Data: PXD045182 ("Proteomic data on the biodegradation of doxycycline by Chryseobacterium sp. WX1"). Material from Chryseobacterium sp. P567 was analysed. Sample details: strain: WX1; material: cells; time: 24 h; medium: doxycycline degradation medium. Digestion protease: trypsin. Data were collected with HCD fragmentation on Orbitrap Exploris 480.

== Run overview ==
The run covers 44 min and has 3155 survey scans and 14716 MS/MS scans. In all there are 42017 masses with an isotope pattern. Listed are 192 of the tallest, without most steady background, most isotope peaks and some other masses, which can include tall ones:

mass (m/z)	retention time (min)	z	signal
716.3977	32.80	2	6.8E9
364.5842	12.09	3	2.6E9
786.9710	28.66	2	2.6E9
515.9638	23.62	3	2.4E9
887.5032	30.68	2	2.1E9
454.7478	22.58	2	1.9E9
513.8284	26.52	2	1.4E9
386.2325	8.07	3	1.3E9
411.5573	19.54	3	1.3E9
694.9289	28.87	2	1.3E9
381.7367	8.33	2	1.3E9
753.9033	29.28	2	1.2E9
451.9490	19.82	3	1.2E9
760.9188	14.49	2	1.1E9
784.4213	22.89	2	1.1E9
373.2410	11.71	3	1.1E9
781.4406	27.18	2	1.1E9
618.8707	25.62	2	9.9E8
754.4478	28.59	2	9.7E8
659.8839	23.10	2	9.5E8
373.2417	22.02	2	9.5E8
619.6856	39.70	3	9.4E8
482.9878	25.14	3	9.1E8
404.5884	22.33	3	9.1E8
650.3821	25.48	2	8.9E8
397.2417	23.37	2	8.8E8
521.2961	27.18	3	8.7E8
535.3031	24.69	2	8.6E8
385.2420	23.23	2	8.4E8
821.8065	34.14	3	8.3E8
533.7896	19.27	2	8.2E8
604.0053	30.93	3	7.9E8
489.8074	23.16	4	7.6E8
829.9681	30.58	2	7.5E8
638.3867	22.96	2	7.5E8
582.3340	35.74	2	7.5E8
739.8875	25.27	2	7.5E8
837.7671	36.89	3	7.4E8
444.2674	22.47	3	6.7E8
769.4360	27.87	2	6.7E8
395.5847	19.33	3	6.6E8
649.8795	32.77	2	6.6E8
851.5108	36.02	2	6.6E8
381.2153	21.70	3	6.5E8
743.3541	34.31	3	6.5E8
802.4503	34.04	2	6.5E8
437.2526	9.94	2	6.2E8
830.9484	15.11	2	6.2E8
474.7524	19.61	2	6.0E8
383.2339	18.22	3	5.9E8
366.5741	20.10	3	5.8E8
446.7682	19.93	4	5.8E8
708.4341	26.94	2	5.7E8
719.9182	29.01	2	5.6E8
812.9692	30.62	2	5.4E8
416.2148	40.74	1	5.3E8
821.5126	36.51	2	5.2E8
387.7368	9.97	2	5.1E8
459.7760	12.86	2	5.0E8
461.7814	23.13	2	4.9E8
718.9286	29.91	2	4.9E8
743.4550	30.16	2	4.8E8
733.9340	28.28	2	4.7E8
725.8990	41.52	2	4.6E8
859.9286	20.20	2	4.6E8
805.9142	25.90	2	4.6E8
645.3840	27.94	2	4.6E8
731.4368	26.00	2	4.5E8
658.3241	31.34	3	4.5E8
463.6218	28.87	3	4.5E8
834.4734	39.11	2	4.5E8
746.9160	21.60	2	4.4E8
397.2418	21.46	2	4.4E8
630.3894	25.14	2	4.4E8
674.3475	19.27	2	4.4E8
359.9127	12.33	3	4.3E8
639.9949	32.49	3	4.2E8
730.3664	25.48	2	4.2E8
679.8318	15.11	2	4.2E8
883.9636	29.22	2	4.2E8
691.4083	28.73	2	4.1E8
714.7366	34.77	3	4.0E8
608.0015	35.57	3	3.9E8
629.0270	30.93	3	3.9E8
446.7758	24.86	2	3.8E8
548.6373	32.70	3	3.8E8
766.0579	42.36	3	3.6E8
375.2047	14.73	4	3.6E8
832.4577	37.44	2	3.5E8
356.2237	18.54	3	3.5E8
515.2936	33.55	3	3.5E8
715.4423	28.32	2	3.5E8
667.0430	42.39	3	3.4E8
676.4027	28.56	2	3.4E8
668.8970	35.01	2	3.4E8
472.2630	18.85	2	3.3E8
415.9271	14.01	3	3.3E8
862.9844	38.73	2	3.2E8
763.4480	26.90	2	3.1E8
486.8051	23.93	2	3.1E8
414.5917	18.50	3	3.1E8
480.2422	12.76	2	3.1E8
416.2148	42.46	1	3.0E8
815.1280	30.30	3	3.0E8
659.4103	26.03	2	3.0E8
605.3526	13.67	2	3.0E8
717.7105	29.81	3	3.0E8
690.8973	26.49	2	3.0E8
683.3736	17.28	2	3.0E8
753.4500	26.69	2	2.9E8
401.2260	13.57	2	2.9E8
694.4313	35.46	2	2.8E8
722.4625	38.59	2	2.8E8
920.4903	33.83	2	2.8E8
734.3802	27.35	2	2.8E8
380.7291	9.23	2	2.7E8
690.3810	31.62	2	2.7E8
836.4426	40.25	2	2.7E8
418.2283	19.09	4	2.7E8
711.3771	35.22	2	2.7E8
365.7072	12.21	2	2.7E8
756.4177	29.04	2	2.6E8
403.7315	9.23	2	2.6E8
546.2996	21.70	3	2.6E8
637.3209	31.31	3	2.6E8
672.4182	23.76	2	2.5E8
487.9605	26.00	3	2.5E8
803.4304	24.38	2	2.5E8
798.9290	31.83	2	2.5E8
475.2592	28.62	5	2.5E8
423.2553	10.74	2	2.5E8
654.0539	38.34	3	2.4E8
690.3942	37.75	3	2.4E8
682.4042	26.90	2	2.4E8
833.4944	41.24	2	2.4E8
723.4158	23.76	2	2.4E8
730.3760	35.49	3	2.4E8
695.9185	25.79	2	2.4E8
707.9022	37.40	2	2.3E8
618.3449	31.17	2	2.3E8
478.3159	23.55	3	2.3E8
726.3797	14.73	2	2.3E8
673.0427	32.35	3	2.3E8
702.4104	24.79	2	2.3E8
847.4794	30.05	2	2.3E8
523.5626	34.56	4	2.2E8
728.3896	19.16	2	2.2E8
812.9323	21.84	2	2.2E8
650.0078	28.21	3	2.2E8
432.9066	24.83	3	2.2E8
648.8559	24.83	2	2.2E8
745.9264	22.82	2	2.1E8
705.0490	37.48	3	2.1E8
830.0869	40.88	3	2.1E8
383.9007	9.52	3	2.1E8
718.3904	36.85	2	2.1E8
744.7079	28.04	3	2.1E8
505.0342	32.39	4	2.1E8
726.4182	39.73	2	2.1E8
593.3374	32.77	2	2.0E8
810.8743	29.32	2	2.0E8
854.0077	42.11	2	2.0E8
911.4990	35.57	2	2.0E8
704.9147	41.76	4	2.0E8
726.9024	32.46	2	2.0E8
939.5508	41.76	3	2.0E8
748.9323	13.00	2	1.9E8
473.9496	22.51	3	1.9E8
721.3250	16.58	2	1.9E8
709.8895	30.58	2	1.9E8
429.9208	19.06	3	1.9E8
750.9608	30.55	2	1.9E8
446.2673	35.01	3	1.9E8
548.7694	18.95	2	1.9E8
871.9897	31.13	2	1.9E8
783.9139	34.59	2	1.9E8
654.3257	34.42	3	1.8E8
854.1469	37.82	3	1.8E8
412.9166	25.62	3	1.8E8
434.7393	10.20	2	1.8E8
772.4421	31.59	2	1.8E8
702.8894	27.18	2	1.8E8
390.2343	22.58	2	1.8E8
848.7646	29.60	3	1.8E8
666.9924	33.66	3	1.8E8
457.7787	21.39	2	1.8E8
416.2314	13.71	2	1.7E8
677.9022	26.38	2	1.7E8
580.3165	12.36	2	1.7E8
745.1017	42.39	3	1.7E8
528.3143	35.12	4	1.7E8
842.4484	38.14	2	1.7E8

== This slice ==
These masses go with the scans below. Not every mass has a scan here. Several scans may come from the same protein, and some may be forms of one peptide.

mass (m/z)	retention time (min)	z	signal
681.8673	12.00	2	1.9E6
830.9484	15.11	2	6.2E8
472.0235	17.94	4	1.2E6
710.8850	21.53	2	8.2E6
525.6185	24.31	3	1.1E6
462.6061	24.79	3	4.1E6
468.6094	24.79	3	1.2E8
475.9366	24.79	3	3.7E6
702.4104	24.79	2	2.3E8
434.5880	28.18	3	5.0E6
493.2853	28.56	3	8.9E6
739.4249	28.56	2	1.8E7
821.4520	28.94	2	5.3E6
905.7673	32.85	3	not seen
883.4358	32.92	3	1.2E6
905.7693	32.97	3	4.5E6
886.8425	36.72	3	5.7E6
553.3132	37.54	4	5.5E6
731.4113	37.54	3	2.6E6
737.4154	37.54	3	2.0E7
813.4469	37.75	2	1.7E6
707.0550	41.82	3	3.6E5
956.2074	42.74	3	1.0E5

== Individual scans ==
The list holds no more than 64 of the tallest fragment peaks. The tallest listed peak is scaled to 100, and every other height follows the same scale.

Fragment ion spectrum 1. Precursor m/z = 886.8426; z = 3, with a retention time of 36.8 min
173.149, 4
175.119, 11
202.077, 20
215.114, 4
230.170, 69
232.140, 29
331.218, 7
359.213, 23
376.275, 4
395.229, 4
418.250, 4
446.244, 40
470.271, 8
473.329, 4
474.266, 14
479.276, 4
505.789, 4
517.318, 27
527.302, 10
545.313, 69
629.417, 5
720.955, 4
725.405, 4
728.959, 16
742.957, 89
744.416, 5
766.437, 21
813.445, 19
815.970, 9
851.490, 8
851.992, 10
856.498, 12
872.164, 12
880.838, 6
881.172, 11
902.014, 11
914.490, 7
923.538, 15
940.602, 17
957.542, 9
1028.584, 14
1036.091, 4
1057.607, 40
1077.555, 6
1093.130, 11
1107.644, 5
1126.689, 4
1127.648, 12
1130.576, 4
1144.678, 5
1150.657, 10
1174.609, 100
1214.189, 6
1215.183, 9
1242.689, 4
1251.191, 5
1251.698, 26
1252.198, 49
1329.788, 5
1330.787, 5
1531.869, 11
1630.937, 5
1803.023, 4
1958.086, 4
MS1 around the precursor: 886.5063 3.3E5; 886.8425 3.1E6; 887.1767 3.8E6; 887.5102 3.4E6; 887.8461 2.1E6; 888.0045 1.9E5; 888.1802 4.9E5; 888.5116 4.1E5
Identified fragments: 175.119 -> y_1, 215.114 -> y_2-17, 230.170 -> tag ion, 232.140 -> y_2, 331.218 -> a_1, 359.213 -> b_1, 418.250 -> a_2, 446.244 -> b_2, 474.266 -> y_4, 517.318 -> a_3, 527.302 -> b_3-18, 545.313 -> b_3, 629.417 -> int(TAVK[TMT6plex]), 725.405 -> b_5-18, 742.957 -> b_10^2, 766.437 -> y_11^2, 813.445 -> y_7, 815.970 -> y_12^2, 851.490 -> y_13^2, 851.992 -> y_13^2 M+1, 856.498 -> b_6, 880.838 -> precursor-18^3, 881.172 -> precursor-17^3, 902.014 -> y_14^2, 914.490 -> y_8, 923.538 -> b_13^2, 957.542 -> b_7, 1028.584 -> b_8, 1057.607 -> y_17^2, 1077.555 -> y_9, 1093.130 -> b_16^2, 1127.648 -> b_9, 1150.657 -> y_19^2, 1174.609 -> y_10, 1214.189 -> b_18^2, 1531.869 -> y_11, 1630.937 -> y_12, 1803.023 -> y_14
What it could be: {"[TMT6plex]-Q[Deamidated]SVPTITAVK[TMT6plex]PYTPLELEGR": "very strong, 99%"}
Protein: cytochrome-c oxidase (AOB46_06830, A0A0N0IX38, Chryseobacterium indologenes)

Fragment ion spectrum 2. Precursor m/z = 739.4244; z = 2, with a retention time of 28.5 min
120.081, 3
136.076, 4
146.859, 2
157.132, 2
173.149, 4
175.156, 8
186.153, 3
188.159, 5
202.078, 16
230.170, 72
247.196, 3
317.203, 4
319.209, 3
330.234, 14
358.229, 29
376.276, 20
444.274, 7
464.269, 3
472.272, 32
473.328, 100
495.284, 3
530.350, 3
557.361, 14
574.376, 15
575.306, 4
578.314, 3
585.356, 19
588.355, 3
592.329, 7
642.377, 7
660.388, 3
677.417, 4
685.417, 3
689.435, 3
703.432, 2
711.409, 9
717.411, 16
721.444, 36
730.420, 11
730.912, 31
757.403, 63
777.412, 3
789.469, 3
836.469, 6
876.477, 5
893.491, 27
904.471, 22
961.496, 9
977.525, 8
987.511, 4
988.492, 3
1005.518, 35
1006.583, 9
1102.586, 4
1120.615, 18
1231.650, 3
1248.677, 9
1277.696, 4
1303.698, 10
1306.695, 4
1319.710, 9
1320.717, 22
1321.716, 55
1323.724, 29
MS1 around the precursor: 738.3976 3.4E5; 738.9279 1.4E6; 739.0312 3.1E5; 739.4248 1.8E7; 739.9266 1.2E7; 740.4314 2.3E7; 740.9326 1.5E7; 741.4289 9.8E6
Identified fragments: 120.081 -> immonium F, 230.170 -> tag ion, 330.234 -> a_1, 358.229 -> b_1, 376.276 -> y_1, 444.274 -> a_2, 472.272 -> b_2, 473.328 -> y_2, 495.284 -> y_7-17^2, 557.361 -> a_3, 574.376 -> y_3, 585.356 -> b_3, 642.377 -> b_4, 703.432 -> y_4-18, 721.444 -> y_4, 730.420 -> precursor-18^2, 730.912 -> precursor-17^2, 757.403 -> b_5, 836.469 -> y_5, 876.477 -> a_6, 893.491 -> y_6, 904.471 -> b_6, 977.525 -> a_7, 987.511 -> b_7-18, 988.492 -> b_7-17, 1005.518 -> b_7, 1006.583 -> y_7, 1120.615 -> y_8
What it could be: {"[TMT6plex]-QNLGDFTPK[TMT6plex]": "very strong, 99%"}
Protein: Type VI secretion system contractile sheath small subunit (EU348_16565, A0A411DQP1, Chryseobacterium indologenes)

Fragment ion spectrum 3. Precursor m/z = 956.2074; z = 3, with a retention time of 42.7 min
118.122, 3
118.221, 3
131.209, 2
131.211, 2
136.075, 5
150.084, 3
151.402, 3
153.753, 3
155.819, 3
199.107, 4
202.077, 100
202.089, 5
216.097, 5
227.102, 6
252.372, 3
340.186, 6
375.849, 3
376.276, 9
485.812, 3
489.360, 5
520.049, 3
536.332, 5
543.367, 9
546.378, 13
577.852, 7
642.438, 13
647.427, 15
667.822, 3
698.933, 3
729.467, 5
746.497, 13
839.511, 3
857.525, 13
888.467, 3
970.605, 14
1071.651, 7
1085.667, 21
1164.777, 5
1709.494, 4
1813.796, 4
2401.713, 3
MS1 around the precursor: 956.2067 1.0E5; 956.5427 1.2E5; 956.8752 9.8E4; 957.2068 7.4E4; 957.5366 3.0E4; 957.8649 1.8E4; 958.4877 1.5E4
Identified fragments: 136.075 -> immonium Y, 199.107 -> int(TP), 216.097 -> int(SQ), 227.102 -> int(PE), 340.186 -> int(PEI), 376.276 -> y_1, 485.812 -> y_7-18^2, 489.360 -> y_2, 543.367 -> b_3, 546.378 -> y_3, 642.438 -> b_4, 647.427 -> y_4, 729.467 -> b_5, 746.497 -> y_5, 839.511 -> b_6-18, 857.525 -> b_6, 970.605 -> b_7, 1071.651 -> b_8, 1085.667 -> y_8
What it could be: {"[TMT6plex]-SLIVSQLTTEESYTPEIVTGLK[TMT6plex]": "very strong, 99%"}
Protein: Type VI secretion system contractile sheath small subunit (EU348_16565, A0A411DQP1, Chryseobacterium indologenes)

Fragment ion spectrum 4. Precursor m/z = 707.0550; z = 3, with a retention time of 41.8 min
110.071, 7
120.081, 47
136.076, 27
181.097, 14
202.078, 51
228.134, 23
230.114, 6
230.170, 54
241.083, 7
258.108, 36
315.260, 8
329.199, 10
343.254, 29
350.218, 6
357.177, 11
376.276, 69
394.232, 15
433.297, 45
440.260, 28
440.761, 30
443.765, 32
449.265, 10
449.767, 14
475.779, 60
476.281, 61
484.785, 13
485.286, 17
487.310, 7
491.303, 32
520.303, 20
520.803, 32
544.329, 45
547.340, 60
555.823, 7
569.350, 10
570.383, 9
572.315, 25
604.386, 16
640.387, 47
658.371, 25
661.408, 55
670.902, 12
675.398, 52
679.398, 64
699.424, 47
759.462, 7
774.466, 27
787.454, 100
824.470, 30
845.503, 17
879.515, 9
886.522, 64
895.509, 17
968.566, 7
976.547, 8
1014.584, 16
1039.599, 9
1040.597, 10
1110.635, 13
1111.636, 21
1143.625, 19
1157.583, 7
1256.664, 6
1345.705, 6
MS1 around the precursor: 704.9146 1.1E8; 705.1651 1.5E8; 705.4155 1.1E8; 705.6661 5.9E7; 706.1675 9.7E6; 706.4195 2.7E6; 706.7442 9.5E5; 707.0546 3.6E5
Identified fragments: 120.081 -> immonium F, 230.170 -> tag ion, 315.260 -> a_1, 343.254 -> b_1, 357.177 -> int(VQE), 376.276 -> y_1, 433.297 -> y_2, 547.340 -> y_3, 569.350 -> b_3, 640.387 -> b_4, 658.371 -> y_4-17, 675.398 -> y_4, 759.462 -> a_5, 774.466 -> y_5, 787.454 -> b_5, 845.503 -> y_6, 886.522 -> b_6, 976.547 -> y_7, 1014.584 -> b_7, 1143.625 -> b_8, 1256.664 -> b_9-18, 1345.705 -> b_10
What it could be: {"[TMT6plex]-LPEAFVQEMAVQNGK[TMT6plex]": "strong, 90%"}
Protein: Protein translocase subunit SecY (secY, A0A1Z3W7D4, Chryseobacterium indologenes)

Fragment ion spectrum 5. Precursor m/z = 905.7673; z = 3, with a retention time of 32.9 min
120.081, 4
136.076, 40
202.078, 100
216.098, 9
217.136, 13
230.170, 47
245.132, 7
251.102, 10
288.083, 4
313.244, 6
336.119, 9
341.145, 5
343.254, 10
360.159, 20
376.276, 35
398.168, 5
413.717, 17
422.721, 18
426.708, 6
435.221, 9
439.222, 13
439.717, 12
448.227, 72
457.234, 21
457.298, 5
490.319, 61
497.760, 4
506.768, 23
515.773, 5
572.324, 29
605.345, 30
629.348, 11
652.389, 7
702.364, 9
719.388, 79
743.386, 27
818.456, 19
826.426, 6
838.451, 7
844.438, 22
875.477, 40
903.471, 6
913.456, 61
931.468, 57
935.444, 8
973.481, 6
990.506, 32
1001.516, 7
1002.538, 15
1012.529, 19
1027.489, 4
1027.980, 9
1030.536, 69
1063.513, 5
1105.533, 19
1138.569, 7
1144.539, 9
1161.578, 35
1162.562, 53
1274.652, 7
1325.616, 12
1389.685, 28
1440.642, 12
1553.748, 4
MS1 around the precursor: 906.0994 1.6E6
Identified fragments: 136.076 -> immonium Y, 216.098 -> int(NT), 217.136 -> int(ML-28), 230.170 -> tag ion, 245.132 -> int(ML), 288.083 -> int(GDN[Deamidated]), 336.119 -> int(DYG), 343.254 -> b_1, 360.159 -> int(MLD), 376.276 -> y_1, 457.298 -> b_2, 490.319 -> y_2, 572.324 -> b_3, 605.345 -> y_3, 629.348 -> b_4, 702.364 -> y_4-17, 719.388 -> y_4, 743.386 -> b_5, 818.456 -> y_5, 826.426 -> b_6-18, 844.438 -> b_6, 875.477 -> y_6, 903.471 -> a_7, 913.456 -> b_7-18, 931.468 -> b_7, 973.481 -> y_7-17, 990.506 -> y_7, 1002.538 -> a_8, 1012.529 -> b_8-18, 1030.536 -> b_8, 1105.533 -> y_8, 1161.578 -> b_9, 1162.562 -> y_9, 1274.652 -> b_10, 1325.616 -> y_10, 1389.685 -> b_11, 1440.642 -> y_11
What it could be: {"[TMT6plex]-LNDGNTSVMLDYGDN[Deamidated]GVNDNK[TMT6plex] as its M+1 isotope": "strong, 90%"}
Protein: Uncharacterized protein (EU348_02320, A0A411DIA5, Chryseobacterium indologenes)

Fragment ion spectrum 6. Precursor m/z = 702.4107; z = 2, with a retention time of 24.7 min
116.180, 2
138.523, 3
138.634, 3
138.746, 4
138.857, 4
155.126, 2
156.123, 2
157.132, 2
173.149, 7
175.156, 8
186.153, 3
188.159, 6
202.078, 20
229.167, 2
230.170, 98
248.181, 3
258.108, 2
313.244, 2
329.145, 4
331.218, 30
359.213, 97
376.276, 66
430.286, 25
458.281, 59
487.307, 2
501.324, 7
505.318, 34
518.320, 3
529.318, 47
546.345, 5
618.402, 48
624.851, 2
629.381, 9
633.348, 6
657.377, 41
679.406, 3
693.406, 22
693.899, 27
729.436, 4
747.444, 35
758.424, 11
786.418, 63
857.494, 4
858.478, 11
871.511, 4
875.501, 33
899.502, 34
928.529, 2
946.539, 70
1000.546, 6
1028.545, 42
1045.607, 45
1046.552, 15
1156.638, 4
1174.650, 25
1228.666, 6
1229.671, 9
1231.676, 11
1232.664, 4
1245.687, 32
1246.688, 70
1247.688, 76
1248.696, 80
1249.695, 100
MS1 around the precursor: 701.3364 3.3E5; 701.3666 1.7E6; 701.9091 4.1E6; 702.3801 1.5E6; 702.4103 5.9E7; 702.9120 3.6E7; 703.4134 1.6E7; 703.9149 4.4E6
Identified fragments: 230.170 -> tag ion, 258.108 -> int(QE), 329.145 -> int(AQE), 331.218 -> a_1, 359.213 -> b_1, 376.276 -> y_1, 430.286 -> a_2, 458.281 -> b_2, 487.307 -> y_2-18, 501.324 -> a_3, 505.318 -> y_2, 529.318 -> b_3, 618.402 -> y_3, 629.381 -> a_4, 657.377 -> b_4, 693.406 -> precursor-18^2, 693.899 -> precursor-17^2, 729.436 -> y_4-18, 747.444 -> y_4, 758.424 -> a_5, 786.418 -> b_5, 857.494 -> y_5-18, 858.478 -> y_5-17, 871.511 -> a_6, 875.501 -> y_5, 899.502 -> b_6, 928.529 -> y_6-18, 946.539 -> y_6, 1000.546 -> a_7, 1028.545 -> b_7, 1045.607 -> y_7
What it could be: {"[TMT6plex]-EVAQELEK[TMT6plex]": "very strong, 99%"}
Protein: Type VI secretion system contractile sheath small subunit (EU348_16565, A0A411DQP1, Chryseobacterium indologenes)

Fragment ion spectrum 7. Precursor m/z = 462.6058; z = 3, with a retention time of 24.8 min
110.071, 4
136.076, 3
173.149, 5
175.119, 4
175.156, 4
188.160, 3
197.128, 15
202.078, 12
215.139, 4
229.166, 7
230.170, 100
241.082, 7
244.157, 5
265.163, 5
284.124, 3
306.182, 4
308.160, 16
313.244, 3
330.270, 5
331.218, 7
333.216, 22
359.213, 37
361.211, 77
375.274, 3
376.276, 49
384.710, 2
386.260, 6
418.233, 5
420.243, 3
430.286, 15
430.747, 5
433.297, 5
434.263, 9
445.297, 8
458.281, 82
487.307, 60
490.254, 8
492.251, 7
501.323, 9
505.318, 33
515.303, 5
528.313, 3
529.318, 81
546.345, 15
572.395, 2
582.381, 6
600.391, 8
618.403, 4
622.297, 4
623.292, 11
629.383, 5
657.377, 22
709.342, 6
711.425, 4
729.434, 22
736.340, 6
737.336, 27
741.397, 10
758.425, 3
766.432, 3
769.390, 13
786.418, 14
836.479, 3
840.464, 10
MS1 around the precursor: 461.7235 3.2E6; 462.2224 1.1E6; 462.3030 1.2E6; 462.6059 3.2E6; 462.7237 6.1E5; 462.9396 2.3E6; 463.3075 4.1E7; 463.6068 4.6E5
Against scan 6, this peptide measures about 18.01 Da lighter. Shared peaks include scan 6's b_1, b_2, b_3, b_4, b_5 and y_1. Shifted by that mass: that scan's y_2 to 487.307, y_3 to 600.391, y_4 to 729.434.
Identified fragments: 230.170 -> tag ion, 244.157 -> y_2^2, 331.218 -> a_1, 359.213 -> b_1, 376.276 -> y_1, 420.243 -> y_5-18^2, 430.286 -> a_2, 458.281 -> b_2, 487.307 -> y_2, 501.323 -> a_3, 529.318 -> b_3, 582.381 -> y_3-18, 600.391 -> y_3, 629.383 -> a_4, 657.377 -> b_4, 711.425 -> y_4-18, 729.434 -> y_4, 758.425 -> a_5, 769.390 -> b_5-17, 786.418 -> b_5, 840.464 -> y_5-17
What it could be: {"[TMT6plex]-EVAQELE[Dehydrated]K[TMT6plex]": "moderate, 80%"}
Protein: Type VI secretion system contractile sheath small subunit (EU348_16565, A0A411DQP1, Chryseobacterium indologenes), if the peptide is right

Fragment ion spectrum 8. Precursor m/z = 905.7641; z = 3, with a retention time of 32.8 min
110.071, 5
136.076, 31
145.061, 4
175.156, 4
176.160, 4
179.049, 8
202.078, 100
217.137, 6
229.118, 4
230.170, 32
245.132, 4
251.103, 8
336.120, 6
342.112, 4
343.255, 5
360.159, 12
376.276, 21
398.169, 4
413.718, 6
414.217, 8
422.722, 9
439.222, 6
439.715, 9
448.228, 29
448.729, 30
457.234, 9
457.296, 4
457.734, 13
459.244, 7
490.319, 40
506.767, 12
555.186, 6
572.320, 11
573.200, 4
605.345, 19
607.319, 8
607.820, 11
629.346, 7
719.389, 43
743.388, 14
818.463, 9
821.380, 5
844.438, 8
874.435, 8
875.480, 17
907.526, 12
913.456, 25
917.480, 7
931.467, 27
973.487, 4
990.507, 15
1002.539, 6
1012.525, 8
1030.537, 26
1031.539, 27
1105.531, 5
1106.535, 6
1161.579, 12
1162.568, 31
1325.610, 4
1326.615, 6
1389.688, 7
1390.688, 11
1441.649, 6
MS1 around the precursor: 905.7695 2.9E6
Identified fragments: 136.076 -> immonium Y, 217.137 -> int(ML-28), 229.118 -> int(LD), 230.170 -> tag ion, 245.132 -> int(ML), 336.120 -> int(DYG), 343.255 -> b_1, 360.159 -> int(MLD), 376.276 -> y_1, 457.296 -> b_2, 490.319 -> y_2, 572.320 -> b_3, 605.345 -> y_3, 629.346 -> b_4, 719.389 -> y_4, 743.388 -> b_5, 818.463 -> y_5, 844.438 -> b_6, 875.480 -> y_6, 913.456 -> b_7-18, 931.467 -> b_7, 973.487 -> y_7-17, 990.507 -> y_7, 1002.539 -> a_8, 1012.525 -> b_8-18, 1030.537 -> b_8, 1031.539 -> b_8 M+1, 1105.531 -> y_8, 1106.535 -> y_8 M+1, 1161.579 -> b_9, 1325.610 -> y_10, 1326.615 -> y_10 M+1, 1389.688 -> b_11, 1390.688 -> b_11 M+1
What it could be: {"[TMT6plex]-LNDGNTSVMLDYGDN[Deamidated]GVNDNK[TMT6plex] as its M+1 isotope": "strong, 90%"}
Protein: Uncharacterized protein (EU348_02320, A0A411DIA5, Chryseobacterium indologenes)

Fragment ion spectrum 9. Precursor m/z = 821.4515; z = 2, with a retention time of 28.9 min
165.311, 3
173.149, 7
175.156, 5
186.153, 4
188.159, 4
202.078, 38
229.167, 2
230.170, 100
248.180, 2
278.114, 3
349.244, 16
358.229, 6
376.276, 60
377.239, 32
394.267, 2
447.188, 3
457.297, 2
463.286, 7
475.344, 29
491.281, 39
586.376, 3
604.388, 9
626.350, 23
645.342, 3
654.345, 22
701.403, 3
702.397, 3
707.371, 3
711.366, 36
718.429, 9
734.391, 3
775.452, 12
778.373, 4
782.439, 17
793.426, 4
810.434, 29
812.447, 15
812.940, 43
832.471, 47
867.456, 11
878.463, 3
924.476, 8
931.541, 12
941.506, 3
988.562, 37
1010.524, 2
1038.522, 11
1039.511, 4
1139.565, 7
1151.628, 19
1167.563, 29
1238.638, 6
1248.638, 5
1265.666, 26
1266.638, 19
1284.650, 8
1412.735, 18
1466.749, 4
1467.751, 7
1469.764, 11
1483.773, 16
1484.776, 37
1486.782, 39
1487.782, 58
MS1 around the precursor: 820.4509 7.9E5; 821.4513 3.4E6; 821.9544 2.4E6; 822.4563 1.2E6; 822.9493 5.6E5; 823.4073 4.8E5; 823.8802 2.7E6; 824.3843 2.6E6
Identified fragments: 230.170 -> tag ion, 278.114 -> int(NY), 349.244 -> a_1, 376.276 -> y_1, 377.239 -> b_1, 463.286 -> a_2, 475.344 -> y_2, 491.281 -> b_2, 586.376 -> y_3-18, 604.388 -> y_3, 626.350 -> a_3, 654.345 -> b_3, 701.403 -> y_4-17, 711.366 -> b_4, 718.429 -> y_4, 775.452 -> y_5, 782.439 -> a_5, 810.434 -> b_5, 812.447 -> precursor-18^2, 812.940 -> precursor-17^2, 832.471 -> y_6, 867.456 -> b_6, 924.476 -> b_7, 931.541 -> y_7, 988.562 -> y_8, 1010.524 -> a_8, 1038.522 -> b_8, 1139.565 -> a_9, 1151.628 -> y_9, 1167.563 -> b_9, 1238.638 -> a_10, 1265.666 -> y_10, 1266.638 -> b_10
What it could be: {"[TMT6plex]-FNYGVGGNEVK[TMT6plex]": "very strong, 99%"}
Protein: Type VI secretion system contractile sheath small subunit (EU348_16565, A0A411DQP1, Chryseobacterium indologenes)

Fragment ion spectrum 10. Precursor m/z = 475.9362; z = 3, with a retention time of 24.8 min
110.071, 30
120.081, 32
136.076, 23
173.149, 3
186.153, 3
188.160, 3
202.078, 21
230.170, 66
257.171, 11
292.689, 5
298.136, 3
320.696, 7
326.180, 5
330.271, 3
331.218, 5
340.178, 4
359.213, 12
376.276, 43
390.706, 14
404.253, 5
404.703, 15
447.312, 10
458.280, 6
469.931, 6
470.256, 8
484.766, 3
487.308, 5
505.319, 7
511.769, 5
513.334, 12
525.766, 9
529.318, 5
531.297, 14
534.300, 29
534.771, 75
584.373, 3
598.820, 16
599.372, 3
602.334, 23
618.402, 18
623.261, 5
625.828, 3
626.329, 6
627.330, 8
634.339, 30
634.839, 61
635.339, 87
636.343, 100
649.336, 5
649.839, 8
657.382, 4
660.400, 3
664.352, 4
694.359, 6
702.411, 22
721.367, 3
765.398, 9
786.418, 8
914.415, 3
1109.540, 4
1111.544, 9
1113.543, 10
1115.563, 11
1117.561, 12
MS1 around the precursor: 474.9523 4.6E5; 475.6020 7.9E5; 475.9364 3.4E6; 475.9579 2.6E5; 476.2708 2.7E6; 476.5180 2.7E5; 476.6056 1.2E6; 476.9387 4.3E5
Identified fragments: 230.170 -> tag ion, 331.218 -> a_1, 359.213 -> b_1, 376.276 -> y_1, 458.280 -> b_2, 469.931 -> precursor-18^3, 484.766 -> y_6^2, 487.308 -> y_2-18, 505.319 -> y_2, 529.318 -> b_3, 534.300 -> y_7^2, 618.402 -> y_3, 657.382 -> b_4
What it could be: {"[TMT6plex]-EVAQELEK[TMT6plex] and a sodium ion in place of a proton (+21.982 Da), position not fixed by the fragments": "weak, 40%"}
Protein: Type VI secretion system contractile sheath small subunit (EU348_16565, A0A411DQP1, Chryseobacterium indologenes), if the peptide is right

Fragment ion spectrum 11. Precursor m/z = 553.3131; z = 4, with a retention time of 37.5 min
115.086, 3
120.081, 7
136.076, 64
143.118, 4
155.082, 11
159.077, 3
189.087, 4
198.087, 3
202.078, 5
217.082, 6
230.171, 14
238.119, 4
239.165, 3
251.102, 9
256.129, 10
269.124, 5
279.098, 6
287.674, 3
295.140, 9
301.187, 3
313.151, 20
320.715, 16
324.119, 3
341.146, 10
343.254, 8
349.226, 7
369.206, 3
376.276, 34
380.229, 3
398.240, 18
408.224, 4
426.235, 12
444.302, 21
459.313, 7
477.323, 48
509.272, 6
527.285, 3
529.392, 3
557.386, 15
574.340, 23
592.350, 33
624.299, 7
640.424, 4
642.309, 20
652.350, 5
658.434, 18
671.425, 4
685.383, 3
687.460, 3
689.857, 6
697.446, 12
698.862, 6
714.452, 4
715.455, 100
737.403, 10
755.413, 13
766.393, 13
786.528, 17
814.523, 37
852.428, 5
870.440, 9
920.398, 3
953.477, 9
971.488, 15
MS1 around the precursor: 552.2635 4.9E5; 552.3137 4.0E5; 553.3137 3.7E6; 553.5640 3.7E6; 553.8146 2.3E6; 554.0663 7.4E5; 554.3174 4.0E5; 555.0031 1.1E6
Identified fragments: 136.076 -> immonium Y, 155.082 -> int(PG), 159.077 -> int(TG), 189.087 -> int(TD-28), 217.082 -> int(TD), 230.171 -> tag ion, 238.119 -> int(PGT-18), 239.165 -> y_2^2, 251.102 -> int(DY-28), 256.129 -> int(PGT), 279.098 -> int(DY), 287.674 -> y_3-18^2, 313.151 -> int(PGTG), 343.254 -> b_1, 369.206 -> y_4-18^2, 376.276 -> y_1, 426.235 -> int(PGTGI), 444.302 -> b_2, 459.313 -> y_2-18, 477.323 -> y_2, 527.285 -> int(PGTGIT), 529.392 -> a_3, 557.386 -> b_3, 574.340 -> y_3-18, 592.350 -> y_3, 640.424 -> b_4-18, 658.434 -> b_4, 687.460 -> a_5, 689.857 -> y_11-18^2, 697.446 -> b_5-18, 698.862 -> y_11^2, 715.455 -> b_5, 737.403 -> y_4-18, 755.413 -> y_4, 786.528 -> a_6, 814.523 -> b_6, 852.428 -> y_5-18, 870.440 -> y_5, 953.477 -> y_6-18, 971.488 -> y_6
What it could be: {"[TMT6plex]-LTLTGVPGTGITDYDTK[TMT6plex]": "very strong, 99%"}
Protein: Uncharacterized protein (EU348_02320, A0A411DIA5, Chryseobacterium indologenes)

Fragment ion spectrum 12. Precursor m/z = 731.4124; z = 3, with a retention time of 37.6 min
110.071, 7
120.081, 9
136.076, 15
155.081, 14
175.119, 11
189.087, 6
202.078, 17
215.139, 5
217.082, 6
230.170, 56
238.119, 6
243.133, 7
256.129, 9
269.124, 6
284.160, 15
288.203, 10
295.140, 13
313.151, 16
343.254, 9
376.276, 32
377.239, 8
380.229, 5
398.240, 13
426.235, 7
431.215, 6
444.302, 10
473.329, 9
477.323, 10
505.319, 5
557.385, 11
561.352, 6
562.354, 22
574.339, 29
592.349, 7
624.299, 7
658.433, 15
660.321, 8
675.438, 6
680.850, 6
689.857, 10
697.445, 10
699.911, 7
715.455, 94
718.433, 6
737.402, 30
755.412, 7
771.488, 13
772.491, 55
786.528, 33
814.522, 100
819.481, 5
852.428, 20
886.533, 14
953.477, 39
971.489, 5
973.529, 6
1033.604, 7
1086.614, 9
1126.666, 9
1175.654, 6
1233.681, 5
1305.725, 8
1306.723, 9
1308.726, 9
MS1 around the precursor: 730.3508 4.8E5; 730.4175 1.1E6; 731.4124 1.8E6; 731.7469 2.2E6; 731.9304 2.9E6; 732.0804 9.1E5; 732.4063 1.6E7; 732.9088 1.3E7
Identified fragments: none made
What it could be: unknown

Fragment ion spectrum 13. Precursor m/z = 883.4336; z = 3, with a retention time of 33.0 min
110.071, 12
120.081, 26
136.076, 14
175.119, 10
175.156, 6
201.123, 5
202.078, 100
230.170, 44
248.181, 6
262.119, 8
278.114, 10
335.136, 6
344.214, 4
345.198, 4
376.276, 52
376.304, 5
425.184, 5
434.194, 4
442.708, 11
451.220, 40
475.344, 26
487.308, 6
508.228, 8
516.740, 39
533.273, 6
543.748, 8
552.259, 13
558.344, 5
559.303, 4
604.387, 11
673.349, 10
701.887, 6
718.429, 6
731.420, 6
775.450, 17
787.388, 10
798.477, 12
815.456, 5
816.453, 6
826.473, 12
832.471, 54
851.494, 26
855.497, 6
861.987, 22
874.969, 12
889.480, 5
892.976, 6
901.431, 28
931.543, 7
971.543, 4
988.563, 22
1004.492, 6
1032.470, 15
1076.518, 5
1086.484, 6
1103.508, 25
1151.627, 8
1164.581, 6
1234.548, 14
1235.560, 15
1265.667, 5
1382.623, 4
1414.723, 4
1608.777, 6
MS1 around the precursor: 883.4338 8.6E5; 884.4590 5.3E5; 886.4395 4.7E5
Identified fragments: 120.081 -> immonium F, 136.076 -> immonium Y, 230.170 -> tag ion, 262.119 -> int(FN), 278.114 -> int(NY), 335.136 -> int(NYG), 376.276 -> y_1, 425.184 -> int(FNY), 475.344 -> y_2, 559.303 -> b_3, 604.387 -> y_3, 673.349 -> b_4, 718.429 -> y_4, 775.450 -> y_5, 787.388 -> b_5, 832.471 -> y_6, 901.431 -> b_6, 931.543 -> y_7, 971.543 -> y_8-17, 988.563 -> y_8, 1032.470 -> b_7, 1086.484 -> b_8-17, 1103.508 -> b_8, 1151.627 -> y_9, 1234.548 -> b_9, 1235.560 -> b_9 M+1, 1265.667 -> y_10
What it could be: {"[TMT6plex]-SQNNNNMAMFNYGVGGNEVK[TMT6plex] as its M+2 isotope": "very strong, 99%"}
Protein: Type VI secretion system contractile sheath small subunit (EU348_16565, A0A411DQP1, Chryseobacterium indologenes)

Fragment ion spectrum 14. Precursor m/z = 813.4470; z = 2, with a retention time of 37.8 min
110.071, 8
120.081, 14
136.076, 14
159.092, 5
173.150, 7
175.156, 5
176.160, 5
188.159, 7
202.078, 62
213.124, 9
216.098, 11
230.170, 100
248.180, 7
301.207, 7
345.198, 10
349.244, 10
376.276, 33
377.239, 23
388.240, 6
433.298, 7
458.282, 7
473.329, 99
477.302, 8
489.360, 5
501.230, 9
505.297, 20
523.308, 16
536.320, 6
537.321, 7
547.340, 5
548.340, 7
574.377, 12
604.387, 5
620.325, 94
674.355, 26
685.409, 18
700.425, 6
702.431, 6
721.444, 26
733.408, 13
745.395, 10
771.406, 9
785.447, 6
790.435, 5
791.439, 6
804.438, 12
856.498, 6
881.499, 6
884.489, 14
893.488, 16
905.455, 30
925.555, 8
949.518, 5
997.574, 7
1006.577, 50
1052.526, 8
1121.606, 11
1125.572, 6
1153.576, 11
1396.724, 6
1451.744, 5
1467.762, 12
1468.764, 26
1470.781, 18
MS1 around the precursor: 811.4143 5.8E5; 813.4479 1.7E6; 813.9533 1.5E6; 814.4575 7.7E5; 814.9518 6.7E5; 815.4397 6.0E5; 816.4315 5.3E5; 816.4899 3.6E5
Compared with scan 2, the neutral mass is about 148.05 Da heavier. Recurring here: that scan's y_1, y_2, y_3, y_4, y_6 and y_7. Moved by the same mass: that scan's b_2 to 620.325 (b_3 here), b_3 to 733.408 (b_4 here), b_4 to 790.435 (b_5 here), b_5 to 905.455 (b_6 here), b_6 to 1052.526 (b_7 here).
Identified fragments: 120.081 -> immonium F, 230.170 -> tag ion, 349.244 -> a_1, 376.276 -> y_1, 377.239 -> b_1, 473.329 -> y_2, 477.302 -> a_2, 505.297 -> b_2, 574.377 -> y_3, 620.325 -> b_3, 721.444 -> y_4, 733.408 -> b_4, 790.435 -> b_5, 804.438 -> precursor-18^2, 893.488 -> y_6, 905.455 -> b_6, 1006.577 -> y_7, 1052.526 -> b_7, 1121.606 -> y_8, 1125.572 -> a_8, 1153.576 -> b_8
What it could be: {"[TMT6plex]-FQN[Deamidated]LGDFTPK[TMT6plex]": "very strong, 99%"}
Protein: Type VI secretion system contractile sheath small subunit (EU348_16565, A0A411DQP1, Chryseobacterium indologenes)

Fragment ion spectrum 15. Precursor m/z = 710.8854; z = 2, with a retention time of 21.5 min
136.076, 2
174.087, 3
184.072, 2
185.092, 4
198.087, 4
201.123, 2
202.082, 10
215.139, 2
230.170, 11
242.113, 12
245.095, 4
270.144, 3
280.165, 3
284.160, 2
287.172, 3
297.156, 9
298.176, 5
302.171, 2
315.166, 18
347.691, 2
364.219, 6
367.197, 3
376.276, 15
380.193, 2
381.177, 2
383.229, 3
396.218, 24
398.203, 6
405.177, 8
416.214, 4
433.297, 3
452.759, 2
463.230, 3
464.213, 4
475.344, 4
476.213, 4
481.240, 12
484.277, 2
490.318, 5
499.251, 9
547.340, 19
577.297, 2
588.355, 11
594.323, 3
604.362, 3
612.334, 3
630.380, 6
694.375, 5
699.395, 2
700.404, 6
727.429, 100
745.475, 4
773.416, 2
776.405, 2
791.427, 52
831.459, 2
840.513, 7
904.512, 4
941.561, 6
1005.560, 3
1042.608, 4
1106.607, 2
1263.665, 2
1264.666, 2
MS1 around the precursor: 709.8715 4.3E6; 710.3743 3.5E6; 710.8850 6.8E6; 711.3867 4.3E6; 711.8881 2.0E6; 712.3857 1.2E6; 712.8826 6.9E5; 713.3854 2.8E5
Identified fragments: none made
What it could be: no confident match

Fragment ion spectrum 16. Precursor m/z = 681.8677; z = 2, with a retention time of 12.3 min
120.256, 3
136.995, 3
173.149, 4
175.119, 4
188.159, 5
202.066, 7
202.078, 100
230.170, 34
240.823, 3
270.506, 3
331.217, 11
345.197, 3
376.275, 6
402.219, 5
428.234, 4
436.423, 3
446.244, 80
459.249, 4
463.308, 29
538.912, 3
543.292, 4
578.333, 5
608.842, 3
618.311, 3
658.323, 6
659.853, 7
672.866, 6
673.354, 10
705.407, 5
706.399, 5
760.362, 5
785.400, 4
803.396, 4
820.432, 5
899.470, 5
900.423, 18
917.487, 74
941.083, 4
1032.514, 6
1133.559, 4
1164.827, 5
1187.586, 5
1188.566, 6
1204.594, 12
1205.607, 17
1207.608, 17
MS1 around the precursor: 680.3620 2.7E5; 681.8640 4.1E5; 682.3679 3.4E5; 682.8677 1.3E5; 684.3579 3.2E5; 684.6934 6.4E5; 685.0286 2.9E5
Identified fragments: 230.170 -> tag ion, 331.217 -> b_1, 376.275 -> y_1, 428.234 -> b_2-18, 446.244 -> b_2, 459.249 -> y_6^2, 463.308 -> y_2, 543.292 -> b_3, 578.333 -> y_3, 672.866 -> precursor-18^2, 673.354 -> precursor-17^2, 785.400 -> b_5, 820.432 -> y_5, 899.470 -> y_6-18, 900.423 -> b_6, 917.487 -> y_6, 1032.514 -> y_7
What it could be: {"[TMT6plex]-TDPNQN[Deamidated]SK[TMT6plex]": "strong, 95%"}
Protein: Type VI secretion system contractile sheath small subunit (EU348_16565, A0A411DQP1, Chryseobacterium indologenes)

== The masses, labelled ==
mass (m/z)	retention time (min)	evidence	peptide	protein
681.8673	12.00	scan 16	[TMT6plex]-TDPNQN[Deamidated]SK[TMT6plex]	Type VI secretion system contractile sheath small subunit (A0A411DQP1)
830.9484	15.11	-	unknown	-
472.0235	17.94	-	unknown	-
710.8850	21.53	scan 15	unknown	-
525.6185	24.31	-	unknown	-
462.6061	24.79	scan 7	[TMT6plex]-EVAQELE[Dehydrated]K[TMT6plex] (uncertain)	Type VI secretion system contractile sheath small subunit (A0A411DQP1), if the peptide is right
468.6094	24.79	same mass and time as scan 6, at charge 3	[TMT6plex]-EVAQELEK[TMT6plex]	Type VI secretion system contractile sheath small subunit (A0A411DQP1)
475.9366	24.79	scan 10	[TMT6plex]-EVAQELEK[TMT6plex] plus a sodium ion in place of a proton (+21.982 Da), site not determined (only a guess)	Type VI secretion system contractile sheath small subunit (A0A411DQP1), if the peptide is right
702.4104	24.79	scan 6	[TMT6plex]-EVAQELEK[TMT6plex]	Type VI secretion system contractile sheath small subunit (A0A411DQP1)
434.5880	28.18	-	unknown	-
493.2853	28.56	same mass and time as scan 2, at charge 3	[TMT6plex]-QNLGDFTPK[TMT6plex]	Type VI secretion system contractile sheath small subunit (A0A411DQP1)
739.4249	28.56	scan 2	[TMT6plex]-QNLGDFTPK[TMT6plex]	Type VI secretion system contractile sheath small subunit (A0A411DQP1)
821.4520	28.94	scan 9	[TMT6plex]-FNYGVGGNEVK[TMT6plex]	Type VI secretion system contractile sheath small subunit (A0A411DQP1)
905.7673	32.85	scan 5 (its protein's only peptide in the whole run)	[TMT6plex]-LNDGNTSVMLDYGDN[Deamidated]GVNDNK[TMT6plex] as its M+1 isotope	Uncharacterized protein (A0A411DIA5) (rests on one peptide)
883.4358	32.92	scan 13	[TMT6plex]-SQNNNNMAMFNYGVGGNEVK[TMT6plex] as its M+2 isotope	Type VI secretion system contractile sheath small subunit (A0A411DQP1)
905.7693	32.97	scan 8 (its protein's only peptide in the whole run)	[TMT6plex]-LNDGNTSVMLDYGDN[Deamidated]GVNDNK[TMT6plex] as its M+1 isotope	Uncharacterized protein (A0A411DIA5) (rests on one peptide)
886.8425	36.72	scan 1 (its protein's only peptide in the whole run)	[TMT6plex]-Q[Deamidated]SVPTITAVK[TMT6plex]PYTPLELEGR	cytochrome-c oxidase (A0A0N0IX38) (rests on one peptide)
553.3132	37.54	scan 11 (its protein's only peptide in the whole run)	[TMT6plex]-LTLTGVPGTGITDYDTK[TMT6plex]	Uncharacterized protein (A0A411DIA5) (rests on one peptide)
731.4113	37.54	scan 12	unknown	-
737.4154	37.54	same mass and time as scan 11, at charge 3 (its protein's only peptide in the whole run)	[TMT6plex]-LTLTGVPGTGITDYDTK[TMT6plex]	Uncharacterized protein (A0A411DIA5) (rests on one peptide)
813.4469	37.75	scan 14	[TMT6plex]-FQN[Deamidated]LGDFTPK[TMT6plex]	Type VI secretion system contractile sheath small subunit (A0A411DQP1)
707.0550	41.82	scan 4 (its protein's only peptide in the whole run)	[TMT6plex]-LPEAFVQEMAVQNGK[TMT6plex]	secY (rests on one peptide)
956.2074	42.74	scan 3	[TMT6plex]-SLIVSQLTTEESYTPEIVTGLK[TMT6plex]	Type VI secretion system contractile sheath small subunit (A0A411DQP1)

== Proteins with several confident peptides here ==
- Scans 2, 3, 6, 9, 13, 14 and 16: 7 peptides of Type VI secretion system contractile sheath small subunit (EU348_16565, A0A411DQP1, Chryseobacterium indologenes). These scans cover residues 25-52, 67-88, 119-128 and 179-186 of its 186 residues. Scans 7 and 10 may belong here too.
- Scans 5, 8 and 11: 2 peptides of Uncharacterized protein (EU348_02320, A0A411DIA5, Chryseobacterium indologenes). These scans cover residues 87-103 and 120-140 of its 222 residues.